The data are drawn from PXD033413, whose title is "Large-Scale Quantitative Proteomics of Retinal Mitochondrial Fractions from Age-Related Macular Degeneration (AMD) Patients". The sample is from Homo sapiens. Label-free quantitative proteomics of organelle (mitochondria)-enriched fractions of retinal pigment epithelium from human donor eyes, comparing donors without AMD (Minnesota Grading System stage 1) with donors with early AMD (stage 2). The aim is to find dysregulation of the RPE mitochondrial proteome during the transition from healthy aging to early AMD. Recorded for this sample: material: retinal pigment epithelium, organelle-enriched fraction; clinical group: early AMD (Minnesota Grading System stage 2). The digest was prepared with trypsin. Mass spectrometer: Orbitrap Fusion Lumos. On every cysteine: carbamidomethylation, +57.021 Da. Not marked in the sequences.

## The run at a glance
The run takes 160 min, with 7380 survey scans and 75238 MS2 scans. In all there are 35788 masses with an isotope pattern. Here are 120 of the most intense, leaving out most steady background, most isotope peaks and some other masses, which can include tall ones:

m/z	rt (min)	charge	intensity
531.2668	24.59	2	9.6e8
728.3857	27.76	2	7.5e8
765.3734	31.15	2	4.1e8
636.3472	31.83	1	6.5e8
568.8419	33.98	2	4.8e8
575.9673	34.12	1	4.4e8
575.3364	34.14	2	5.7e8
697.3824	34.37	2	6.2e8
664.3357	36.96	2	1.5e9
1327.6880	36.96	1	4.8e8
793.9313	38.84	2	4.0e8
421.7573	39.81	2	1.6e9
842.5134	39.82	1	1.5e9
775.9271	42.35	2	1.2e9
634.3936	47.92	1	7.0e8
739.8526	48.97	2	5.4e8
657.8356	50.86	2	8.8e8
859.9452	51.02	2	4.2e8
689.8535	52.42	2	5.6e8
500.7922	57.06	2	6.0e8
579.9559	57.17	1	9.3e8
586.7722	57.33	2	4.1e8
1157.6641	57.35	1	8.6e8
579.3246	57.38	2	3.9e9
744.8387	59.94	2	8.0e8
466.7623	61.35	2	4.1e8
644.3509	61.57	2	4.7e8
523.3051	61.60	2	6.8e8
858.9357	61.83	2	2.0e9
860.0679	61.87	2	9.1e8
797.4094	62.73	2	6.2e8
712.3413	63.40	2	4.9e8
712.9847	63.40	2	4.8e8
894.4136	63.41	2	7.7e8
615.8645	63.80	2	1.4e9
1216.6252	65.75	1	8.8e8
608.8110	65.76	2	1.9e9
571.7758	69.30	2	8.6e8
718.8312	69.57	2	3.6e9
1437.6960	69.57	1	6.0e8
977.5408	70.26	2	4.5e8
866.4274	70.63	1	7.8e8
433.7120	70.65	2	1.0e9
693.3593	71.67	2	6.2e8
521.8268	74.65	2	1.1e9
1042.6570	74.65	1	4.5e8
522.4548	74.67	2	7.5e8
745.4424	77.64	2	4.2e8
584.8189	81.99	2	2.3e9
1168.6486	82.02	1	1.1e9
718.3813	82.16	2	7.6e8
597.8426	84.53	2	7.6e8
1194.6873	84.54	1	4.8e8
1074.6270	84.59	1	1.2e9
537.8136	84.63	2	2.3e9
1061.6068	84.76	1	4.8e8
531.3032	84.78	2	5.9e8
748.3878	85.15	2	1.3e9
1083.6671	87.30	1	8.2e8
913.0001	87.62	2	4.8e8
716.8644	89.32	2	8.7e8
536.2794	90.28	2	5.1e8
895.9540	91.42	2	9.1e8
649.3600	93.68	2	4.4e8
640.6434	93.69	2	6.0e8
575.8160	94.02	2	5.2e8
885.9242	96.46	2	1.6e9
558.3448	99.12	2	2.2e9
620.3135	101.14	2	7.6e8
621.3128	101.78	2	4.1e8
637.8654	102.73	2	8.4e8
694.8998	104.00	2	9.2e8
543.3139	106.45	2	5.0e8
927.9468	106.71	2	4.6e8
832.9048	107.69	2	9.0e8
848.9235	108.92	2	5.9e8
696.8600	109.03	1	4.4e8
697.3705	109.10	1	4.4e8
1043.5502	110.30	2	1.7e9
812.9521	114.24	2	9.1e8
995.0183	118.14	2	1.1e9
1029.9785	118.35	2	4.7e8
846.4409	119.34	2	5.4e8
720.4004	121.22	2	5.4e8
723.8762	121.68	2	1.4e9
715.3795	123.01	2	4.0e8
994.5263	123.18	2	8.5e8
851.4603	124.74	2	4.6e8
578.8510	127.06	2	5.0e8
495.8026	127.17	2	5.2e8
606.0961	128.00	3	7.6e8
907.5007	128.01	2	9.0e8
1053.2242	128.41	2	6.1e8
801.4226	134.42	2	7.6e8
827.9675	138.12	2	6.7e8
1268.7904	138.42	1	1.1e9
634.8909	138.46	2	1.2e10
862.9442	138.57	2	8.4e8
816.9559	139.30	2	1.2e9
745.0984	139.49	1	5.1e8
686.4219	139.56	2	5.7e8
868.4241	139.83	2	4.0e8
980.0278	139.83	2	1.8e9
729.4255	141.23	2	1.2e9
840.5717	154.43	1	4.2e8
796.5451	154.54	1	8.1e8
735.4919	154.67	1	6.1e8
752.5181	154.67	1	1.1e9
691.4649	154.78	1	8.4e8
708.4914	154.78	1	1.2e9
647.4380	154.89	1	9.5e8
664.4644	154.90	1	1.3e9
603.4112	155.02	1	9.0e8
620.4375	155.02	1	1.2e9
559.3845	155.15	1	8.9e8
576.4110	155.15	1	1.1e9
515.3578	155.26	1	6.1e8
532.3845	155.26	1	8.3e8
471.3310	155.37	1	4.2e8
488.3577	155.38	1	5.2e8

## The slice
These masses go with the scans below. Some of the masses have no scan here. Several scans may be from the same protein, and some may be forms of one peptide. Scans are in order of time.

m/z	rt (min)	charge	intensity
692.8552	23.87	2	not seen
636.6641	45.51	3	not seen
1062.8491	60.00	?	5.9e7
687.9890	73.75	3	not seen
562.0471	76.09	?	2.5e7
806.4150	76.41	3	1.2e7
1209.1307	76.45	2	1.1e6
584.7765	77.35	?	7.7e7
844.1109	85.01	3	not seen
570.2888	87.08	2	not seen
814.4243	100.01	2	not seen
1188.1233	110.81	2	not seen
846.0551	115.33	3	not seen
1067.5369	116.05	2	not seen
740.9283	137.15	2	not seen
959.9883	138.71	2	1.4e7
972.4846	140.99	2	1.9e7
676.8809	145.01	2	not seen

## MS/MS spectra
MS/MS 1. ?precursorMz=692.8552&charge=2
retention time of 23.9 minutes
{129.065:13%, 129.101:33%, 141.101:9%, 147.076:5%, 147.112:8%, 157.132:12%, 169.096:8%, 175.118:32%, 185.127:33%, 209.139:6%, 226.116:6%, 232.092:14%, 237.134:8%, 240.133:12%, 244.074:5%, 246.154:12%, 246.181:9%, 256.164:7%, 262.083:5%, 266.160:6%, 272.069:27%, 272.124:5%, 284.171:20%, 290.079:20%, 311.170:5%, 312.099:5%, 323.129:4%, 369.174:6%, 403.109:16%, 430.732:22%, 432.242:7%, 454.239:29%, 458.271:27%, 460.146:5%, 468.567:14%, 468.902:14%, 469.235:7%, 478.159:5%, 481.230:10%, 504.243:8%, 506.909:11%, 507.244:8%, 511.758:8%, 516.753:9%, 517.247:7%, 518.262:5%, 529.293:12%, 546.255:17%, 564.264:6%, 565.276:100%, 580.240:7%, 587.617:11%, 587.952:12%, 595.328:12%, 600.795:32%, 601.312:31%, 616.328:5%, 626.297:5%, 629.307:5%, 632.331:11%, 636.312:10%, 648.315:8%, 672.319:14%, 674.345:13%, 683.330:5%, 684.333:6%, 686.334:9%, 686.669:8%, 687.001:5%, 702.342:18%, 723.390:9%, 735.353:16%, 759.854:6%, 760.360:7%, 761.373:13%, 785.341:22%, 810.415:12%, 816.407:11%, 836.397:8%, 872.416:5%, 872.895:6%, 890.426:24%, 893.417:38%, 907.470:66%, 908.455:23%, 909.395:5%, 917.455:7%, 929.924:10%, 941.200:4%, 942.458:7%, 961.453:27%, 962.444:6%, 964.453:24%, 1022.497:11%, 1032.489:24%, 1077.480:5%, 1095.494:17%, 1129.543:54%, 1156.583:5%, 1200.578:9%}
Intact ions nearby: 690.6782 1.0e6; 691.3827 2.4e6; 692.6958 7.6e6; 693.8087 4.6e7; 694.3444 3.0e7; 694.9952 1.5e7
Candidates, best first:
1. LAAPAAEEKEEAR (99%)
From: Large neutral amino acids transporter small subunit 1 (SLC7A5, Q01650)
Assigned peaks: 565.276 [y10++], 1129.543 [y10], 185.127 [b2], 600.795 [y11++], 175.118 [y1], 961.453 [y8], 1032.489 [y9], 890.426 [y7], 761.373 [y6], 157.132 [a2], 246.154 [y2], 240.133 [internal AAP], 632.331 [y5], 636.312 [y12++], 481.230 [y8++], 516.753 [y9++], 1200.578 [y11], 504.243 [y4], 256.164 [b3], 684.333 [prec-NH3++], 369.174 [internal PAAE], 872.416 [y7-H2O], 272.124 [internal AAE], 311.170 [internal AAPA]

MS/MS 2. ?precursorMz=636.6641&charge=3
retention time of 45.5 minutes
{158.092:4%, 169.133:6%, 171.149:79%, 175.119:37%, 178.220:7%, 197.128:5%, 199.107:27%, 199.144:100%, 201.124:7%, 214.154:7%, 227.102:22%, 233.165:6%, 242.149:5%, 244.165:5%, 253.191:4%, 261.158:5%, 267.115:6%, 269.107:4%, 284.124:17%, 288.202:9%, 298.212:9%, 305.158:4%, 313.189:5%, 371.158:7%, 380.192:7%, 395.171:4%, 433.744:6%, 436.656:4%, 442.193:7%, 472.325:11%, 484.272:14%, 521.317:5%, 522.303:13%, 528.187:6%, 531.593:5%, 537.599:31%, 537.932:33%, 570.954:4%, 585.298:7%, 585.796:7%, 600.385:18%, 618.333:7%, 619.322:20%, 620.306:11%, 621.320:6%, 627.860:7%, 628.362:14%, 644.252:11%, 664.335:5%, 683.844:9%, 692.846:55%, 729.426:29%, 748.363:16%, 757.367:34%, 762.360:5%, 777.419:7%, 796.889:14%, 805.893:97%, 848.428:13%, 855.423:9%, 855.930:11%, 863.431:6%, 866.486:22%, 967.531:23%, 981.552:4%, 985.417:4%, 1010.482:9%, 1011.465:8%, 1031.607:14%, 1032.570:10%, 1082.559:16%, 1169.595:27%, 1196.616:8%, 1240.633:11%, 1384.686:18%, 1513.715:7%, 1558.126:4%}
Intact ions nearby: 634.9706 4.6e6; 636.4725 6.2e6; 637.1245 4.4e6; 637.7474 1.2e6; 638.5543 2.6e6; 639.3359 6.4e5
Candidates, best first:
1. VVVPEGSASDTHEQAILR (99%)
From: Dolichyl-diphosphooligosaccharide--protein glycosyltransferase subunit 2 (RPN2, P04844)
Assigned peaks: 199.144 [b2], 805.893 [y15++], 171.149 [a2], 692.846 [y13++], 175.119 [y1], 757.367 [y14++], 537.932 [y15+++ isotope], 537.599 [y15+++], 729.426 [y6], 199.107 [internal PE-CO], 1169.595 [y10], 967.531 [y8], 866.486 [y7], 227.102 [internal PE], 1384.686 [y13], 600.385 [y5], 284.124 [internal PEG], 1082.559 [y9], 748.363 [y14-H2O++], 796.889 [y15-H2O++], 484.272 [y8++], 472.325 [y4], 855.930 [y16++ isotope], 1240.633 [y11], 288.202 [y2], 298.212 [b3], 683.844 [y13-H2O++], 855.423 [y16++], 585.796 [y10++ isotope], 371.158 [internal PEGS], 442.193 [internal PEGSA], 1513.715 [y14], 585.298 [y10++], 433.744 [y7++], 169.133 [internal VP-CO], 313.189 [internal QAI], 664.335 [y12++], 197.128 [internal VP], 395.171 [internal HEQ], 158.092 [y1-NH3]

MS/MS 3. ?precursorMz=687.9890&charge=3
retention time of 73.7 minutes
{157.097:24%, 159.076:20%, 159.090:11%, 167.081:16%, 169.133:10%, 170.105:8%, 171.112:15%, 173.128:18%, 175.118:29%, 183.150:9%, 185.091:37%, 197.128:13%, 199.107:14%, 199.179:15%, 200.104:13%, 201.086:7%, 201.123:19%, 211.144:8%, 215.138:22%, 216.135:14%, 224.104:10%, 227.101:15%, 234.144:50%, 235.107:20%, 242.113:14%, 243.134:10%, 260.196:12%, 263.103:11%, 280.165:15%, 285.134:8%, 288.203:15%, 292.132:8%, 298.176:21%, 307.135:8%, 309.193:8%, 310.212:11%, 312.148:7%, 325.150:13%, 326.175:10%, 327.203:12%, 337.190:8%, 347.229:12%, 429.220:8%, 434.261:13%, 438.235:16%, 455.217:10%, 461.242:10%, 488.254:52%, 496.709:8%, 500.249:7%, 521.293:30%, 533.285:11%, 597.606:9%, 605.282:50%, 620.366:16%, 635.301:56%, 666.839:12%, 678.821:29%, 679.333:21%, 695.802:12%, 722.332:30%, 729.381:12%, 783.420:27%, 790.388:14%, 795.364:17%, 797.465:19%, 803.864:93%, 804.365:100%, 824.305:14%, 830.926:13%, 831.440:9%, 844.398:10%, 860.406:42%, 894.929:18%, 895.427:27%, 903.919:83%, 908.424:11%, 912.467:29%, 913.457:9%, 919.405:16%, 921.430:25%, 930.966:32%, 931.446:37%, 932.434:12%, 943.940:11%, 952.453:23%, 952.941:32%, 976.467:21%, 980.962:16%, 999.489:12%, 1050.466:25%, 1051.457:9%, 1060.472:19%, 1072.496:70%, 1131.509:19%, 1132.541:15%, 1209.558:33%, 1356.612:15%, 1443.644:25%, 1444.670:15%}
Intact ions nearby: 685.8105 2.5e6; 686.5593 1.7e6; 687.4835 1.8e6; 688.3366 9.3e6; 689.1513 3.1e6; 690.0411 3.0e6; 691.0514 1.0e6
Candidates, best first:
1. TGPSIYSFHCEYVSSLSK (99%)
From: V-type proton ATPase subunit S1 (ATP6AP1, Q15904)
Assigned peaks: 804.365 [y13++ isotope], 803.864 [y13++], 903.919 [y15++], 1072.496 [y9], 635.301 [y16+++], 605.282 [y10++], 234.144 [y2], 860.406 [y14++], 185.091 [internal PS], 1209.558 [y10], 521.293 [y5], 722.332 [y12++], 678.821 [y11++], 912.467 [y8], 783.420 [y7], 895.427 [y8-NH3], 1443.644 [y12], 157.097 [internal PS-CO], 952.453 [y16++], 298.176 [internal PSI], 235.107 [internal SF], 159.076 [b2], 201.123 [internal SI], 173.128 [internal SI-CO], 894.929 [y15-H2O++], 795.364 [y13-NH3++], 167.081 [internal PS-H2O], 438.235 [b5-H2O], 620.366 [y6], 980.962 [y17++], 1356.612 [y11], 280.165 [internal PSI-H2O], 216.135 [y2-H2O], 242.113 [internal GPS], 325.150 [b4-H2O], 434.261 [y4], 347.229 [y3], 943.940 [y16-NH3++], 461.242 [internal PSIY], 224.104 [internal GPS-H2O], 285.134 [internal FH]

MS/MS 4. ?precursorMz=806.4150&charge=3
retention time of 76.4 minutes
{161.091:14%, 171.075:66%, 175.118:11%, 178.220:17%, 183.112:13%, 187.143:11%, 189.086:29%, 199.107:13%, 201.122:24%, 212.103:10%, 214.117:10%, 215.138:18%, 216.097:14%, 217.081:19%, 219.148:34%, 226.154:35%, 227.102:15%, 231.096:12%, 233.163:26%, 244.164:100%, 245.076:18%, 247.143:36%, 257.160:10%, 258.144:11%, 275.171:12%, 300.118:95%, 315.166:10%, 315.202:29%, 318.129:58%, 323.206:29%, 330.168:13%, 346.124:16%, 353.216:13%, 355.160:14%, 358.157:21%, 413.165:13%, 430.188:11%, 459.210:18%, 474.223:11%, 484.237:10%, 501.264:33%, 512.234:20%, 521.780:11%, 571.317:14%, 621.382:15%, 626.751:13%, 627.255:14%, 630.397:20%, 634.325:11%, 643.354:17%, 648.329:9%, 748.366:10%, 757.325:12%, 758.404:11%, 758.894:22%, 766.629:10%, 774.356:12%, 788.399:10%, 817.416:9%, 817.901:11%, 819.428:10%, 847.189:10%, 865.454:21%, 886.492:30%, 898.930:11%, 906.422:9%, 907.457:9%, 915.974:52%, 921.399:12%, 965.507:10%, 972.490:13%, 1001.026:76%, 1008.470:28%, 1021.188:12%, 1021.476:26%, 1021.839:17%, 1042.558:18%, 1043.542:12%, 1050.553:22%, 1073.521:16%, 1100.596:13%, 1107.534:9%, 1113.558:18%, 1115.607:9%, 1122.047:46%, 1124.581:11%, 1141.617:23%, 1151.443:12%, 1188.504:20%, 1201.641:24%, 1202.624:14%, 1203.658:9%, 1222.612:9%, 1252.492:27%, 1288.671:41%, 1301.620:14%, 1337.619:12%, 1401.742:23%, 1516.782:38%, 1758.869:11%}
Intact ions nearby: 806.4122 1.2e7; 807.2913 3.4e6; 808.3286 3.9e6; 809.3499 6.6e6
Candidates, best first:
1. STEVGITNVDLSTVDKDQSIAPK (99%)
From: Dolichyl-diphosphooligosaccharide--protein glycosyltransferase subunit 2 (RPN2, P04844)
Assigned peaks: 244.164 [y2], 300.118 [b3-H2O], 1001.026 [y19++], 171.075 [b2-H2O], 318.129 [b3], 915.974 [y17++], 1288.671 [y12], 1516.782 [y14], 226.154 [y2-H2O], 501.264 [y9++], 886.492 [y8], 315.202 [y3], 189.086 [b2], 1201.641 [y11], 201.122 [internal LS], 1401.742 [y13], 1050.553 [y20++], 758.894 [y14++], 865.454 [y16++], 215.138 [internal IT], 161.091 [a2], 216.097 [internal TN], 330.168 [internal TEV], 1100.596 [y10], 183.112 [internal LS-H2O], 231.096 [internal TE], 187.143 [internal IT-CO], 474.223 [b5], 758.404 [y7], 315.166 [internal TNV], 214.117 [internal NV], 907.457 [y17-NH3++]

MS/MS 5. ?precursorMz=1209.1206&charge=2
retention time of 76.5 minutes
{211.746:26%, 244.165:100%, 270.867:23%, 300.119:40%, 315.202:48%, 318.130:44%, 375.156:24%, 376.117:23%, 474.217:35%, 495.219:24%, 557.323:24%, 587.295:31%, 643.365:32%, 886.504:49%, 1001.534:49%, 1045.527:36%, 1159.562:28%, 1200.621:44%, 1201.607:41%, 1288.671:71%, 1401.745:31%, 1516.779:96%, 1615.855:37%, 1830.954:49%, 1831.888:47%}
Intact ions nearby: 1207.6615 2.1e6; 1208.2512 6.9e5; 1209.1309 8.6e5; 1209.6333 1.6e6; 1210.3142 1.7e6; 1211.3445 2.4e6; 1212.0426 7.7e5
Same neutral mass as scan 4, at another charge and at about the same time. Recurring here: scan 4's b3, b5, y2, y3, y8, y12, y13 and y14.
Candidates, best first:
1. STEVGITNVDLSTVDKDQSIAPK (99%)
From: Dolichyl-diphosphooligosaccharide--protein glycosyltransferase subunit 2 (RPN2, P04844)
Assigned peaks: 244.165 [y2], 1516.779 [y14], 1288.671 [y12], 886.504 [y8], 1830.954 [y17], 1001.534 [y9], 315.202 [y3], 318.130 [b3], 1200.621 [prec-NH3++], 300.119 [b3-H2O], 1615.855 [y15], 474.217 [b5], 643.365 [y6], 1401.745 [y13], 587.295 [b6]

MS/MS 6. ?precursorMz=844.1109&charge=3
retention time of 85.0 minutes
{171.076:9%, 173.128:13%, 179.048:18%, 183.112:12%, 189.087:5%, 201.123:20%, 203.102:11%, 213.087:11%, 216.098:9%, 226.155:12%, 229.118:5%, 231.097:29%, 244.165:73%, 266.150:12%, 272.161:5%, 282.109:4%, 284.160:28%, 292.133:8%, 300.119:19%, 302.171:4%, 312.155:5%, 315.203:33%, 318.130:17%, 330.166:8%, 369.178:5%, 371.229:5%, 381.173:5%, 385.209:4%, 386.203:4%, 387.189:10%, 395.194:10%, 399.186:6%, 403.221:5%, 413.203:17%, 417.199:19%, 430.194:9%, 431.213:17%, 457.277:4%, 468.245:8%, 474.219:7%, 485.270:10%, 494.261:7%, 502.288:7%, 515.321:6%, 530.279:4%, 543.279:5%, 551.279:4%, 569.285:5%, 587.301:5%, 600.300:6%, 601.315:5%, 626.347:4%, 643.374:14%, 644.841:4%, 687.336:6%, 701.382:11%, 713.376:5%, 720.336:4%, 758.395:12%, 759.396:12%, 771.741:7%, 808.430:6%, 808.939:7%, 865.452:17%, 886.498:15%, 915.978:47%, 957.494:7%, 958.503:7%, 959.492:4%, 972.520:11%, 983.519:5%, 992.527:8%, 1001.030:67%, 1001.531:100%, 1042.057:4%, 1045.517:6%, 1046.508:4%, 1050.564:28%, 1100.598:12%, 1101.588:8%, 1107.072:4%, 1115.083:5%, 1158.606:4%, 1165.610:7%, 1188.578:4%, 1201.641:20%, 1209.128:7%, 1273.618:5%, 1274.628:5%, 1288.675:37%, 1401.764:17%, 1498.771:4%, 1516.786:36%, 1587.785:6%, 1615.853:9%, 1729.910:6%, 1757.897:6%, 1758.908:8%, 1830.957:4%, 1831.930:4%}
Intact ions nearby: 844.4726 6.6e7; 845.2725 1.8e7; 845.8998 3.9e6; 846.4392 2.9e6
Compared with scan 5, this peptide measures about 113.08 Da heavier. Shared peaks include scan 5's y6, y8, y9, y12, y13, y14, y15 and y17. Moved by the same mass: scan 5's b3 to 431.213 (b4 here), b5 to 587.301 (b6 here).
Candidates, best first:
1. ISTEVGITNVDLSTVDKDQSIAPK (99%)
From: Dolichyl-diphosphooligosaccharide--protein glycosyltransferase subunit 2 (RPN2, P04844)
Assigned peaks: 1001.531 [y9], 244.165 [y2], 1001.030 [y19++], 915.978 [y17++], 1288.675 [y12], 1516.786 [y14], 315.203 [y3], 231.097 [internal TE], 284.160 [b3-H2O], 1050.564 [y20++], 1201.641 [y11], 201.123 [b2], 417.199 [internal STEV], 300.119 [internal STE-H2O], 318.130 [internal STE], 1401.764 [y13], 431.213 [b4], 413.203 [b4-H2O], 865.452 [y16++], 886.498 [y8], 643.374 [y6], 173.128 [a2], 1100.598 [y10], 226.155 [y2-H2O], 183.112 [b2-H2O], 701.382 [y13++], 203.102 [internal TE-CO], 213.087 [internal TE-H2O], 972.520 [y18++], 387.189 [internal TEVG], 216.098 [internal TN], 1615.853 [y15], 171.076 [internal ST-H2O], 430.194 [internal TNVD], 330.166 [internal TEV], 1209.128 [y23++], 502.288 [a5], 1165.610 [y22++], 808.939 [y15++ isotope], 1729.910 [y16], 808.430 [y15++], 515.321 [y5], 229.118 [internal EV], 189.087 [internal ST], 983.519 [y9-H2O], 312.155 [internal TEV-H2O], 272.161 [internal GIT], 403.221 [a4], 1115.083 [y21++], 371.229 [internal VGIT], 587.301 [b6], 302.171 [b3], 1830.957 [y17], 1498.771 [y14-H2O], 644.841 [y12++], 626.347 [y6-NH3], 386.203 [internal GITN], 530.279 [b5], 1042.057 [y20-NH3++]

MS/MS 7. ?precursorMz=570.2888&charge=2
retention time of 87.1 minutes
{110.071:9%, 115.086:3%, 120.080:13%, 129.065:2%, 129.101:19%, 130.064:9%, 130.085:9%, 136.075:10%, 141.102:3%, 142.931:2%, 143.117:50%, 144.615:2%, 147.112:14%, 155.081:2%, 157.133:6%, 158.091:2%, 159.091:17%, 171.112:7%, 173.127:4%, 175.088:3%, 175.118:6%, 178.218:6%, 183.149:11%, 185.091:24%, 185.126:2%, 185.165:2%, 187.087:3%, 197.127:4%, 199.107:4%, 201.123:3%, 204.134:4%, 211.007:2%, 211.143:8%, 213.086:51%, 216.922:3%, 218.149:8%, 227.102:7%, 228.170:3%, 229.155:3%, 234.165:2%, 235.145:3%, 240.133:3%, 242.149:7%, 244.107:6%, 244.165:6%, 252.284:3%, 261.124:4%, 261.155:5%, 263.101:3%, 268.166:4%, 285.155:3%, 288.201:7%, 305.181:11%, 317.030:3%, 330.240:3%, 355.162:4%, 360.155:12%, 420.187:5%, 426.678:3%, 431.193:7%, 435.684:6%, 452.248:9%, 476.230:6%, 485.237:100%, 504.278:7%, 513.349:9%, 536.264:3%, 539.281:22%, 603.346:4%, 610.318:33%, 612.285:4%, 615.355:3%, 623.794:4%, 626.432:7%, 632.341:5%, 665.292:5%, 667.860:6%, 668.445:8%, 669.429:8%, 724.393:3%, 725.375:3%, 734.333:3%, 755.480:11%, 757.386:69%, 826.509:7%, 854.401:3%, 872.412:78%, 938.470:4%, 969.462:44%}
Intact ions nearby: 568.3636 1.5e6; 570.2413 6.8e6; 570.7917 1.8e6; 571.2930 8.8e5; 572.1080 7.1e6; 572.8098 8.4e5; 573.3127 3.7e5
Candidates, best first:
1. GLPDFASFSAK (99%)
From: Peroxisomal 2,4-dienoyl-CoA reductase [(3E)-enoyl-CoA-producing] (DECR2, Q9NUI1)
Assigned peaks: 485.237 [y9++], 872.412 [y8], 757.386 [y7], 213.086 [internal PD], 143.117 [a2], 969.462 [y9], 610.318 [y6], 185.091 [internal PD-CO], 539.281 [y5], 129.101 [y1-H2O], 147.112 [y1], 120.080 [imm. F], 360.155 [internal PDF], 305.181 [y3], 183.149 [internal LP-CO], 452.248 [y4], 130.085 [y1-NH3], 211.143 [internal LP], 218.149 [y2], 431.193 [internal PDFA], 171.112 [b2], 476.230 [y9-H2O++], 665.292 [internal PDFASF], 268.166 [b3], 854.401 [y8-H2O], 263.101 [internal DF], 201.123 [y2-NH3]
Apparently also in the isolation window: EGTKDSHDPLPSWAELLRPK (4+), giving 244.165 [y2], 513.349 [y4], 626.432 [y5], 755.480 [y6], 826.509 [y7]

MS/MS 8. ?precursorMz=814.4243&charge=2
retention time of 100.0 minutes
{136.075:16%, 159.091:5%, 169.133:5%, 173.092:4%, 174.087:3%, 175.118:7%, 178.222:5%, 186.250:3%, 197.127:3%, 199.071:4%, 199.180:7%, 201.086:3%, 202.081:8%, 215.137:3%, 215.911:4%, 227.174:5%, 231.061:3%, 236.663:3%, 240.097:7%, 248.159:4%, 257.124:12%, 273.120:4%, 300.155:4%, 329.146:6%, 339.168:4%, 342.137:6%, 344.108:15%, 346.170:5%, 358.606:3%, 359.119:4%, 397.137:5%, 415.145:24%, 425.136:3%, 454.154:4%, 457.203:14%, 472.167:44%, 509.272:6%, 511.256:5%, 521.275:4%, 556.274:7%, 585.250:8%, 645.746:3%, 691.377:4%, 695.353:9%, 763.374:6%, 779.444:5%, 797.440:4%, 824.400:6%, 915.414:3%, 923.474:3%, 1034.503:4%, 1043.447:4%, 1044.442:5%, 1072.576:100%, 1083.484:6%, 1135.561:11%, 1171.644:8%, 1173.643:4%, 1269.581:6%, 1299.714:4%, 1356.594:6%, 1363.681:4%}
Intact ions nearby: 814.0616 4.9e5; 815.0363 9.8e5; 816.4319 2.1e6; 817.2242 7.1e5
Candidates, best first:
1. AEQQVPLVLWSSDR (80%)
2. something unlisted (20%)
From: V-type proton ATPase subunit S1 (ATP6AP1, Q15904), if the peptide is right
Assigned peaks: 1072.576 [y9], 457.203 [b4], 1171.644 [y10], 175.118 [y1], 556.274 [b5], 763.374 [y6], 329.146 [b3], 159.091 [imm. W], 273.120 [y2-NH3], 173.092 [a2], 1299.714 [y11], 201.086 [b2]

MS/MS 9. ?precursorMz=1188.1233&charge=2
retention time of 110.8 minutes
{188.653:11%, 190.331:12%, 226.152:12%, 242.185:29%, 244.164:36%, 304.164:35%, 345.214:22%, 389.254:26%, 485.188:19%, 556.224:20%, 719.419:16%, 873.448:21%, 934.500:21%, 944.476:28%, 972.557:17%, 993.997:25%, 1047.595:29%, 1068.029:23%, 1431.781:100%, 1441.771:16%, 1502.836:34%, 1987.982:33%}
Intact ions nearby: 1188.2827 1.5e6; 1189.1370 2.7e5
Candidates, best first:
1. IKFPEEEAPSTVLSQNLFTPK (90%)
From: Dolichyl-diphosphooligosaccharide--protein glycosyltransferase subunit 2 (RPN2, P04844)
Assigned peaks: 1431.781 [y13], 244.164 [y2], 1502.836 [y14], 1047.595 [y9], 242.185 [b2], 944.476 [b8], 389.254 [b3], 993.997 [y18++], 345.214 [y3], 873.448 [b7], 934.500 [y8], 556.224 [internal PEEEA], 485.188 [internal PEEE], 1441.771 [b13], 719.419 [y6]

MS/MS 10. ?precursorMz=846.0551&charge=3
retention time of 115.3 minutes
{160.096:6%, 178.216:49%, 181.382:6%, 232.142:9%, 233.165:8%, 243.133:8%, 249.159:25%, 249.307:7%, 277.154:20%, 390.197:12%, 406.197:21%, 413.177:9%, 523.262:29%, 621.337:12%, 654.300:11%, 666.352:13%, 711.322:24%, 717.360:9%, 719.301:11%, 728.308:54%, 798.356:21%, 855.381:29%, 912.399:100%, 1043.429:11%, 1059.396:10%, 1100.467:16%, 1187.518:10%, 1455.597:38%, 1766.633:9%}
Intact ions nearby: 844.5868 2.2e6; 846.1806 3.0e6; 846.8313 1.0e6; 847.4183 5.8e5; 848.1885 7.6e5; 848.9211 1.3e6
Candidates, best first:
1. YIELFLNSTPGGGSGMGGSGMGGYGR[Methyl] (30%)
2. something unlisted (70%)
From: Heterogeneous nuclear ribonucleoprotein H3 (HNRNPH3, P31942), if the peptide is right
Assigned peaks: 912.399 [y10], 728.308 [y17++], 1455.597 [y17], 523.262 [y5], 855.381 [y9], 249.159 [a2], 711.322 [y7], 406.197 [b3], 798.356 [y8], 277.154 [b2], 1100.467 [y12], 666.352 [b5], 719.301 [y17-H2O++], 654.300 [y6], 1043.429 [y11], 413.177 [internal PGGGSG], 243.133 [internal IE]

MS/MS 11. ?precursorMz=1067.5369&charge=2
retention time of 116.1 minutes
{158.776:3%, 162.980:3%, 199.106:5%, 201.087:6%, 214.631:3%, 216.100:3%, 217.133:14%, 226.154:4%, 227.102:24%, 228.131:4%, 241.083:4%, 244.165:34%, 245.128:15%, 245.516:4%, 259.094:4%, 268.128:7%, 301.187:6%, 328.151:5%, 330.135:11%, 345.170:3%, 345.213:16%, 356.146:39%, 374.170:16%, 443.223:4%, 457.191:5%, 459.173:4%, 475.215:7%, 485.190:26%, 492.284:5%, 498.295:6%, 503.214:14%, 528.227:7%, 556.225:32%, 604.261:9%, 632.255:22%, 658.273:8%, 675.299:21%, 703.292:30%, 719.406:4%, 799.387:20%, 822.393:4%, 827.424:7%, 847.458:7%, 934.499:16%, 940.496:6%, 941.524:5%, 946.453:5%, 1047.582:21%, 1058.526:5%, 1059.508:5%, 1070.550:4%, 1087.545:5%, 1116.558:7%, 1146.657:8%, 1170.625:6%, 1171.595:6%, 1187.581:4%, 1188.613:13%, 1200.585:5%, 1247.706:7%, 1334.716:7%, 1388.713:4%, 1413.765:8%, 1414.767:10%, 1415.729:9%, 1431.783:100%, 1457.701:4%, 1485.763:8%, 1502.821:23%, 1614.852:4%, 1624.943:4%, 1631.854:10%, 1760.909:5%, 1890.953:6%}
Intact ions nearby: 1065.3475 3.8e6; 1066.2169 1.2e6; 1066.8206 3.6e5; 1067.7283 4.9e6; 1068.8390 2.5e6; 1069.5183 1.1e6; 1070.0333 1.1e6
Relative to scan 9, this peptide measures about 241.17 Da lighter. Recurring here: scan 9's y2, y3, y6, y8, y9, y13 and y14. Moved by the same mass: that scan's b8 to 703.292 (b6 here), b13 to 1200.585 (b11 here).
Candidates, best first:
1. FPEEEAPSTVLSQNLFTPK (99%)
From: Dolichyl-diphosphooligosaccharide--protein glycosyltransferase subunit 2 (RPN2, P04844)
Assigned peaks: 1431.783 [y13], 356.146 [internal PEE], 244.165 [y2], 556.225 [internal PEEEA], 703.292 [b6], 485.190 [internal PEEE], 227.102 [internal PE], 1502.821 [y14], 632.255 [b5], 675.299 [a6], 1047.582 [y9], 934.499 [y8], 374.170 [b3], 345.213 [y3], 245.128 [b2], 217.133 [a2], 503.214 [b4], 1631.854 [y15], 1414.767 [y13-NH3], 604.261 [a5], 1413.765 [y13-H2O], 1146.657 [y10], 1247.706 [y11], 1334.716 [y12], 847.458 [y7], 475.215 [a4], 498.295 [internal PSTVL], 201.087 [internal EA], 199.106 [internal TP], 1760.909 [y16], 1058.526 [prec-H2O++], 492.284 [y4], 1200.585 [b11], 1614.852 [y15-NH3], 719.406 [y6], 259.094 [internal EE], 241.083 [internal EE-H2O], 443.223 [internal LSQN], 226.154 [y2-H2O], 459.173 [internal EEEA]

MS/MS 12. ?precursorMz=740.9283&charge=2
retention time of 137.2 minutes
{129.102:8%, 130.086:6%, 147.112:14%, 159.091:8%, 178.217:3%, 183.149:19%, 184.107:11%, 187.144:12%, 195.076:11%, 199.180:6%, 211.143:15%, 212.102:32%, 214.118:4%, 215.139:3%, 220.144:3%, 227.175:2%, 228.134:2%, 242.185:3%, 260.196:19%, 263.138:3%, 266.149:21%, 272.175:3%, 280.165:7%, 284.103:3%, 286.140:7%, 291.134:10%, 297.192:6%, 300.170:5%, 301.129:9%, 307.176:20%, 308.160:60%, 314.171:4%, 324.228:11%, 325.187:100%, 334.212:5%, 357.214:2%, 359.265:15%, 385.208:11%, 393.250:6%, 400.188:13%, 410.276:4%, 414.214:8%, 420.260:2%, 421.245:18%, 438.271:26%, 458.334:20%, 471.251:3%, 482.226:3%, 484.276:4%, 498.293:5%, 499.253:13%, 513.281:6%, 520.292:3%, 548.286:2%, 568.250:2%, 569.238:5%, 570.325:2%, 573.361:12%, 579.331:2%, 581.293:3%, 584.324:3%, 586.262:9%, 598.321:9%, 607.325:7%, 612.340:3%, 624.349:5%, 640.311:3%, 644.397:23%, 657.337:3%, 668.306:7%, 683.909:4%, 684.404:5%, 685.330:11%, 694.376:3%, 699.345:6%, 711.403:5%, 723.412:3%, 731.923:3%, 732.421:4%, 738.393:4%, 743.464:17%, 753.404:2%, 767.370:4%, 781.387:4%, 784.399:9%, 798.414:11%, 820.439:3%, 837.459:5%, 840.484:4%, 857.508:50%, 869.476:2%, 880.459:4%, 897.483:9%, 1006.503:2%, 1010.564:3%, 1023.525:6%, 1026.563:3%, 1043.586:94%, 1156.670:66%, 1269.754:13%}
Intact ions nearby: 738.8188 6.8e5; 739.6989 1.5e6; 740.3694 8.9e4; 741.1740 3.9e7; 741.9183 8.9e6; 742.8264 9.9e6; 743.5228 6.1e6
Candidates, best first:
1. NPILWNVADVVIK (99%)
From: Dolichyl-diphosphooligosaccharide--protein glycosyltransferase subunit 2 (RPN2, P04844)
Assigned peaks: 325.187 [b3], 1043.586 [y9], 1156.670 [y10], 308.160 [b3-NH3], 857.508 [y8], 212.102 [b2], 438.271 [b4], 644.397 [y6], 307.176 [b3-H2O], 458.334 [y4], 260.196 [y2], 183.149 [internal PI-CO], 421.245 [b4-NH3], 743.464 [y7], 359.265 [y3], 211.143 [internal PI], 147.112 [y1], 1269.754 [y11], 573.361 [y5], 324.228 [internal PIL], 195.076 [b2-NH3], 184.107 [a2], 385.208 [internal VADV], 301.129 [internal WN], 414.214 [internal LWN], 159.091 [imm. W], 129.102 [y1-H2O], 286.140 [internal VAD], 607.325 [b5-NH3], 513.281 [internal LWNV], 130.086 [y1-NH3], 1023.525 [b9], 297.192 [a3], 199.180 [internal IL-CO], 624.349 [b5], 300.170 [internal LW], 684.404 [y12++ isotope], 837.459 [b7], 410.276 [a4], 683.909 [y12++], 840.484 [y8-NH3], 738.393 [b6], 214.118 [internal NV], 732.421 [prec-NH3++], 314.171 [internal DVV], 1026.563 [y9-NH3], 242.185 [y2-H2O], 731.923 [prec-H2O++], 820.439 [b7-NH3], 272.175 [internal LW-CO], 1006.503 [b9-NH3], 227.175 [internal IL], 570.325 [y10-NH3++], 420.260 [b4-H2O]

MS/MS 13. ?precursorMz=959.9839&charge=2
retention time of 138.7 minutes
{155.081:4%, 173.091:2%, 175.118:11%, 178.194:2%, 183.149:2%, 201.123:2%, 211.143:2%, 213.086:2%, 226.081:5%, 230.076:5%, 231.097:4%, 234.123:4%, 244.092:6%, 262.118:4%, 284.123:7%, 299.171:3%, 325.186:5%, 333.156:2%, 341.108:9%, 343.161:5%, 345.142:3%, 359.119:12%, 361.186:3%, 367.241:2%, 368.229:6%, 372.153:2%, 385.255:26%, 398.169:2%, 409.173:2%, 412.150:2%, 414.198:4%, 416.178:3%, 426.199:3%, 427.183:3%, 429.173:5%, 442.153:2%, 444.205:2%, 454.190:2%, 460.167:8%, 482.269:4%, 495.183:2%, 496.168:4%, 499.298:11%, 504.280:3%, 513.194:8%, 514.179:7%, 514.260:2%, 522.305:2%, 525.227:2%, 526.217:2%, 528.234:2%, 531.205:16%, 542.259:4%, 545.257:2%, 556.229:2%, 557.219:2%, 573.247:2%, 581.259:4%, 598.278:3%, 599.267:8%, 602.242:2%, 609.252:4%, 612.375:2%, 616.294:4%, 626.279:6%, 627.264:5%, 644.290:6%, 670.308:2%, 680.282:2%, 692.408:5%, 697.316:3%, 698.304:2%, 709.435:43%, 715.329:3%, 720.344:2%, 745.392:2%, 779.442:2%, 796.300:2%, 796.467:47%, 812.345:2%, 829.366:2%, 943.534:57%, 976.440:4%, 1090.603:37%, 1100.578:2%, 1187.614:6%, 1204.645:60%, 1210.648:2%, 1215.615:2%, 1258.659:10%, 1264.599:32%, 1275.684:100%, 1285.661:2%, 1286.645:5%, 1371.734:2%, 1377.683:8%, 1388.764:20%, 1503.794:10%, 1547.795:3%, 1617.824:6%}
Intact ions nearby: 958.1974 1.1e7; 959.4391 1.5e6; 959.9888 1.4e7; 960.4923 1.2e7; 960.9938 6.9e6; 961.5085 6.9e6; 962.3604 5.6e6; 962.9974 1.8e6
Candidates, best first:
1. ATENDIANFFSPLNPIR (99%)
From: Heterogeneous nuclear ribonucleoprotein H3 (HNRNPH3, P31942)
Assigned peaks: 1275.684 [y11], 1204.645 [y10], 943.534 [y8], 796.467 [y7], 709.435 [y6], 1090.603 [y9], 385.255 [y3], 1388.764 [y12], 531.205 [b5], 359.119 [internal END], 499.298 [y4], 175.118 [y1], 1503.794 [y13], 1258.659 [y11-NH3], 341.108 [internal END-H2O], 460.167 [internal TEND], 513.194 [b5-H2O], 514.179 [b5-NH3], 284.123 [b3-H2O], 626.279 [b6-H2O], 1187.614 [y10-NH3], 1617.824 [y14], 244.092 [internal EN], 644.290 [b6], 368.229 [y3-NH3], 627.264 [b6-NH3], 230.076 [internal ND], 343.161 [internal NDI], 692.408 [y6-NH3], 226.081 [internal EN-H2O], 325.186 [internal PLN], 976.440 [b9], 482.269 [y4-NH3], 155.081 [b2-H2O], 231.097 [internal TE], 234.123 [internal NF-CO], 262.118 [internal NF], 616.294 [a6], 414.198 [internal NDIA], 345.142 [internal TEN], 299.171 [internal IAN], 416.178 [b4], 715.329 [b7], 697.316 [b7-H2O], 779.442 [y7-NH3], 612.375 [y5], 173.091 [b2], 213.086 [internal TE-H2O], 1371.734 [y12-NH3], 812.345 [b8-NH3], 829.366 [b8], 211.143 [internal PL], 183.149 [internal PL-CO], 333.156 [internal ANF], 698.304 [b7-NH3], 398.169 [b4-H2O]

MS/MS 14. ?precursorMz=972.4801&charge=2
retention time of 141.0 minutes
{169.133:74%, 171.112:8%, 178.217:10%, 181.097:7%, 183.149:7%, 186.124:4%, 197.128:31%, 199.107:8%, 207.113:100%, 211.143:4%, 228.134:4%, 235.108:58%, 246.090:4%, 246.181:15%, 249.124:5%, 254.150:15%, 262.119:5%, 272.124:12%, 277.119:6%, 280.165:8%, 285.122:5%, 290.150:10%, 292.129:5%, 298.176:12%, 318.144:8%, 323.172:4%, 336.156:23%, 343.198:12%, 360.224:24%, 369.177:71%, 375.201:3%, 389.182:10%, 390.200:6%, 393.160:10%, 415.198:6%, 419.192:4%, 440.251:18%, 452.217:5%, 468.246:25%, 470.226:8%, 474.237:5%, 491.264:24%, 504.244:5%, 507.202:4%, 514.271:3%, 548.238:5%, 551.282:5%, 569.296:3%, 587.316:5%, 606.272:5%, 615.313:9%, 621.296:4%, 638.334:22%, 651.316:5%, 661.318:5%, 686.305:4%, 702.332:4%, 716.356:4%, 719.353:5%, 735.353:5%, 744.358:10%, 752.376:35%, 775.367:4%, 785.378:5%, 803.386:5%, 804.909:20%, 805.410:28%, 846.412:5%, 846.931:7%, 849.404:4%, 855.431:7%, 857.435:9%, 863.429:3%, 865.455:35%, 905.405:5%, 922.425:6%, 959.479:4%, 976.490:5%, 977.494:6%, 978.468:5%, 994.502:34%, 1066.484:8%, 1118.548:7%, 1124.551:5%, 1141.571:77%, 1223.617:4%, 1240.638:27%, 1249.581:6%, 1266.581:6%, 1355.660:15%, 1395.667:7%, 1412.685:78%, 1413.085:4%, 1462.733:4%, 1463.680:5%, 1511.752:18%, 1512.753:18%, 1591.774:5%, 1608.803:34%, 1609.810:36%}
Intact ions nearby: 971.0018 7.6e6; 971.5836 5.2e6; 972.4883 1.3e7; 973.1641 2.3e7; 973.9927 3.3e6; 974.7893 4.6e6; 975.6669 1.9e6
Candidates, best first:
1. SFTPVGDVFELNFMNVK (99%)
From: Dolichyl-diphosphooligosaccharide--protein glycosyltransferase subunit 2 (RPN2, P04844)
Assigned peaks: 207.113 [a2], 1412.685 [y12], 1141.571 [y9], 169.133 [internal PV-CO], 369.177 [internal PVGD], 235.108 [b2], 1609.810 [y14 isotope], 865.455 [y7], 752.376 [y6], 994.502 [y8], 1608.803 [y14], 197.128 [internal PV], 805.410 [y14++ isotope], 1240.638 [y10], 468.246 [internal PVGDV], 360.224 [y3], 491.264 [y4], 336.156 [b3], 638.334 [y5], 804.909 [y14++], 1512.753 [y13 isotope], 1511.752 [y13], 1355.660 [y11], 254.150 [internal PVG], 246.181 [y2], 343.198 [y3-NH3], 272.124 [internal VGD], 298.176 [internal TPV], 393.160 [internal NFM], 615.313 [internal PVGDVF], 318.144 [b3-H2O], 171.112 [internal TP-CO], 199.107 [internal TP], 280.165 [internal TPV-H2O], 1395.667 [y12-NH3], 181.097 [internal TP-H2O], 855.431 [y15++], 277.119 [internal FE], 415.198 [b4-H2O], 390.200 [internal FEL], 977.494 [y8-H2O isotope], 504.244 [internal FELN], 735.353 [y6-NH3], 249.124 [internal FT], 1124.551 [y9-NH3], 262.119 [internal NF], 1591.774 [y14-NH3], 803.386 [b8], 474.237 [y4-NH3], 976.490 [y8-H2O], 785.378 [b8-H2O], 246.090 [internal MN], 228.134 [internal LN], 1223.617 [y10-NH3], 507.202 [internal NFMN], 419.192 [internal GDVF], 375.201 [internal LNF], 514.271 [b5-H2O]

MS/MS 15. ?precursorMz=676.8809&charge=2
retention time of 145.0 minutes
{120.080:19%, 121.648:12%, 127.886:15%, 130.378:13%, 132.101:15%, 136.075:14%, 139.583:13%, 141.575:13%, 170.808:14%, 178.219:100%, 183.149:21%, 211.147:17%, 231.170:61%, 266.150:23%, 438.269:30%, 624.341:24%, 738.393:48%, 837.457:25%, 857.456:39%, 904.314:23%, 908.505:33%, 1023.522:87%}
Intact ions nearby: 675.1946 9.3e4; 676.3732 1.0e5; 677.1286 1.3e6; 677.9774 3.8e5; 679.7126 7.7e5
Relative to scan 12, the neutral mass is about 128.09 Da lighter. Shared peaks include that scan's b4, b5, b6, b7 and b9. Shifted by that mass: that scan's y2 to 132.101 (y1 here), y3 to 231.170 (y2 here).
Candidates, best first:
1. NPILWNVADVVI (99%)
From: Dolichyl-diphosphooligosaccharide--protein glycosyltransferase subunit 2 (RPN2, P04844)
Assigned peaks: 1023.522 [b9], 231.170 [y2], 738.393 [b6], 908.505 [b8], 438.269 [b4], 837.457 [b7], 624.341 [b5], 132.101 [y1]

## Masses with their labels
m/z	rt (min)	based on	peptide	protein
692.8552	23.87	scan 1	LAAPAAEEKEEAR	SLC7A5
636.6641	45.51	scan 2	VVVPEGSASDTHEQAILR	RPN2
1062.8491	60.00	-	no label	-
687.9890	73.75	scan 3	TGPSIYSFHCEYVSSLSK	ATP6AP1
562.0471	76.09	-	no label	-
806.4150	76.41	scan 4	STEVGITNVDLSTVDKDQSIAPK	RPN2
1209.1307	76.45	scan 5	STEVGITNVDLSTVDKDQSIAPK	RPN2
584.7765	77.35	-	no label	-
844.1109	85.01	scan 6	ISTEVGITNVDLSTVDKDQSIAPK	RPN2
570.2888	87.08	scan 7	GLPDFASFSAK	DECR2
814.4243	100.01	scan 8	AEQQVPLVLWSSDR (uncertain)	ATP6AP1, if the peptide is right
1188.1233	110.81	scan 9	IKFPEEEAPSTVLSQNLFTPK	RPN2
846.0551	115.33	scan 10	YIELFLNSTPGGGSGMGGSGMGGYGR[Methyl] (only a guess)	HNRNPH3, if the peptide is right
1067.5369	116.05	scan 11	FPEEEAPSTVLSQNLFTPK	RPN2
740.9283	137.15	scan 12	NPILWNVADVVIK	RPN2
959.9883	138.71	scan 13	ATENDIANFFSPLNPIR	HNRNPH3
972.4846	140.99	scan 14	SFTPVGDVFELNFMNVK	RPN2
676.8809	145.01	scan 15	NPILWNVADVVI	RPN2

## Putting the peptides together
- Scans 2, 4, 5, 6, 9, 11, 12, 14 and 15: 8 peptides of Dolichyl-diphosphooligosaccharide--protein glycosyltransferase subunit 2 (RPN2, P04844). These scans cover residues 272-289, 324-340, 369-392 and 492-523 of its 631 residues.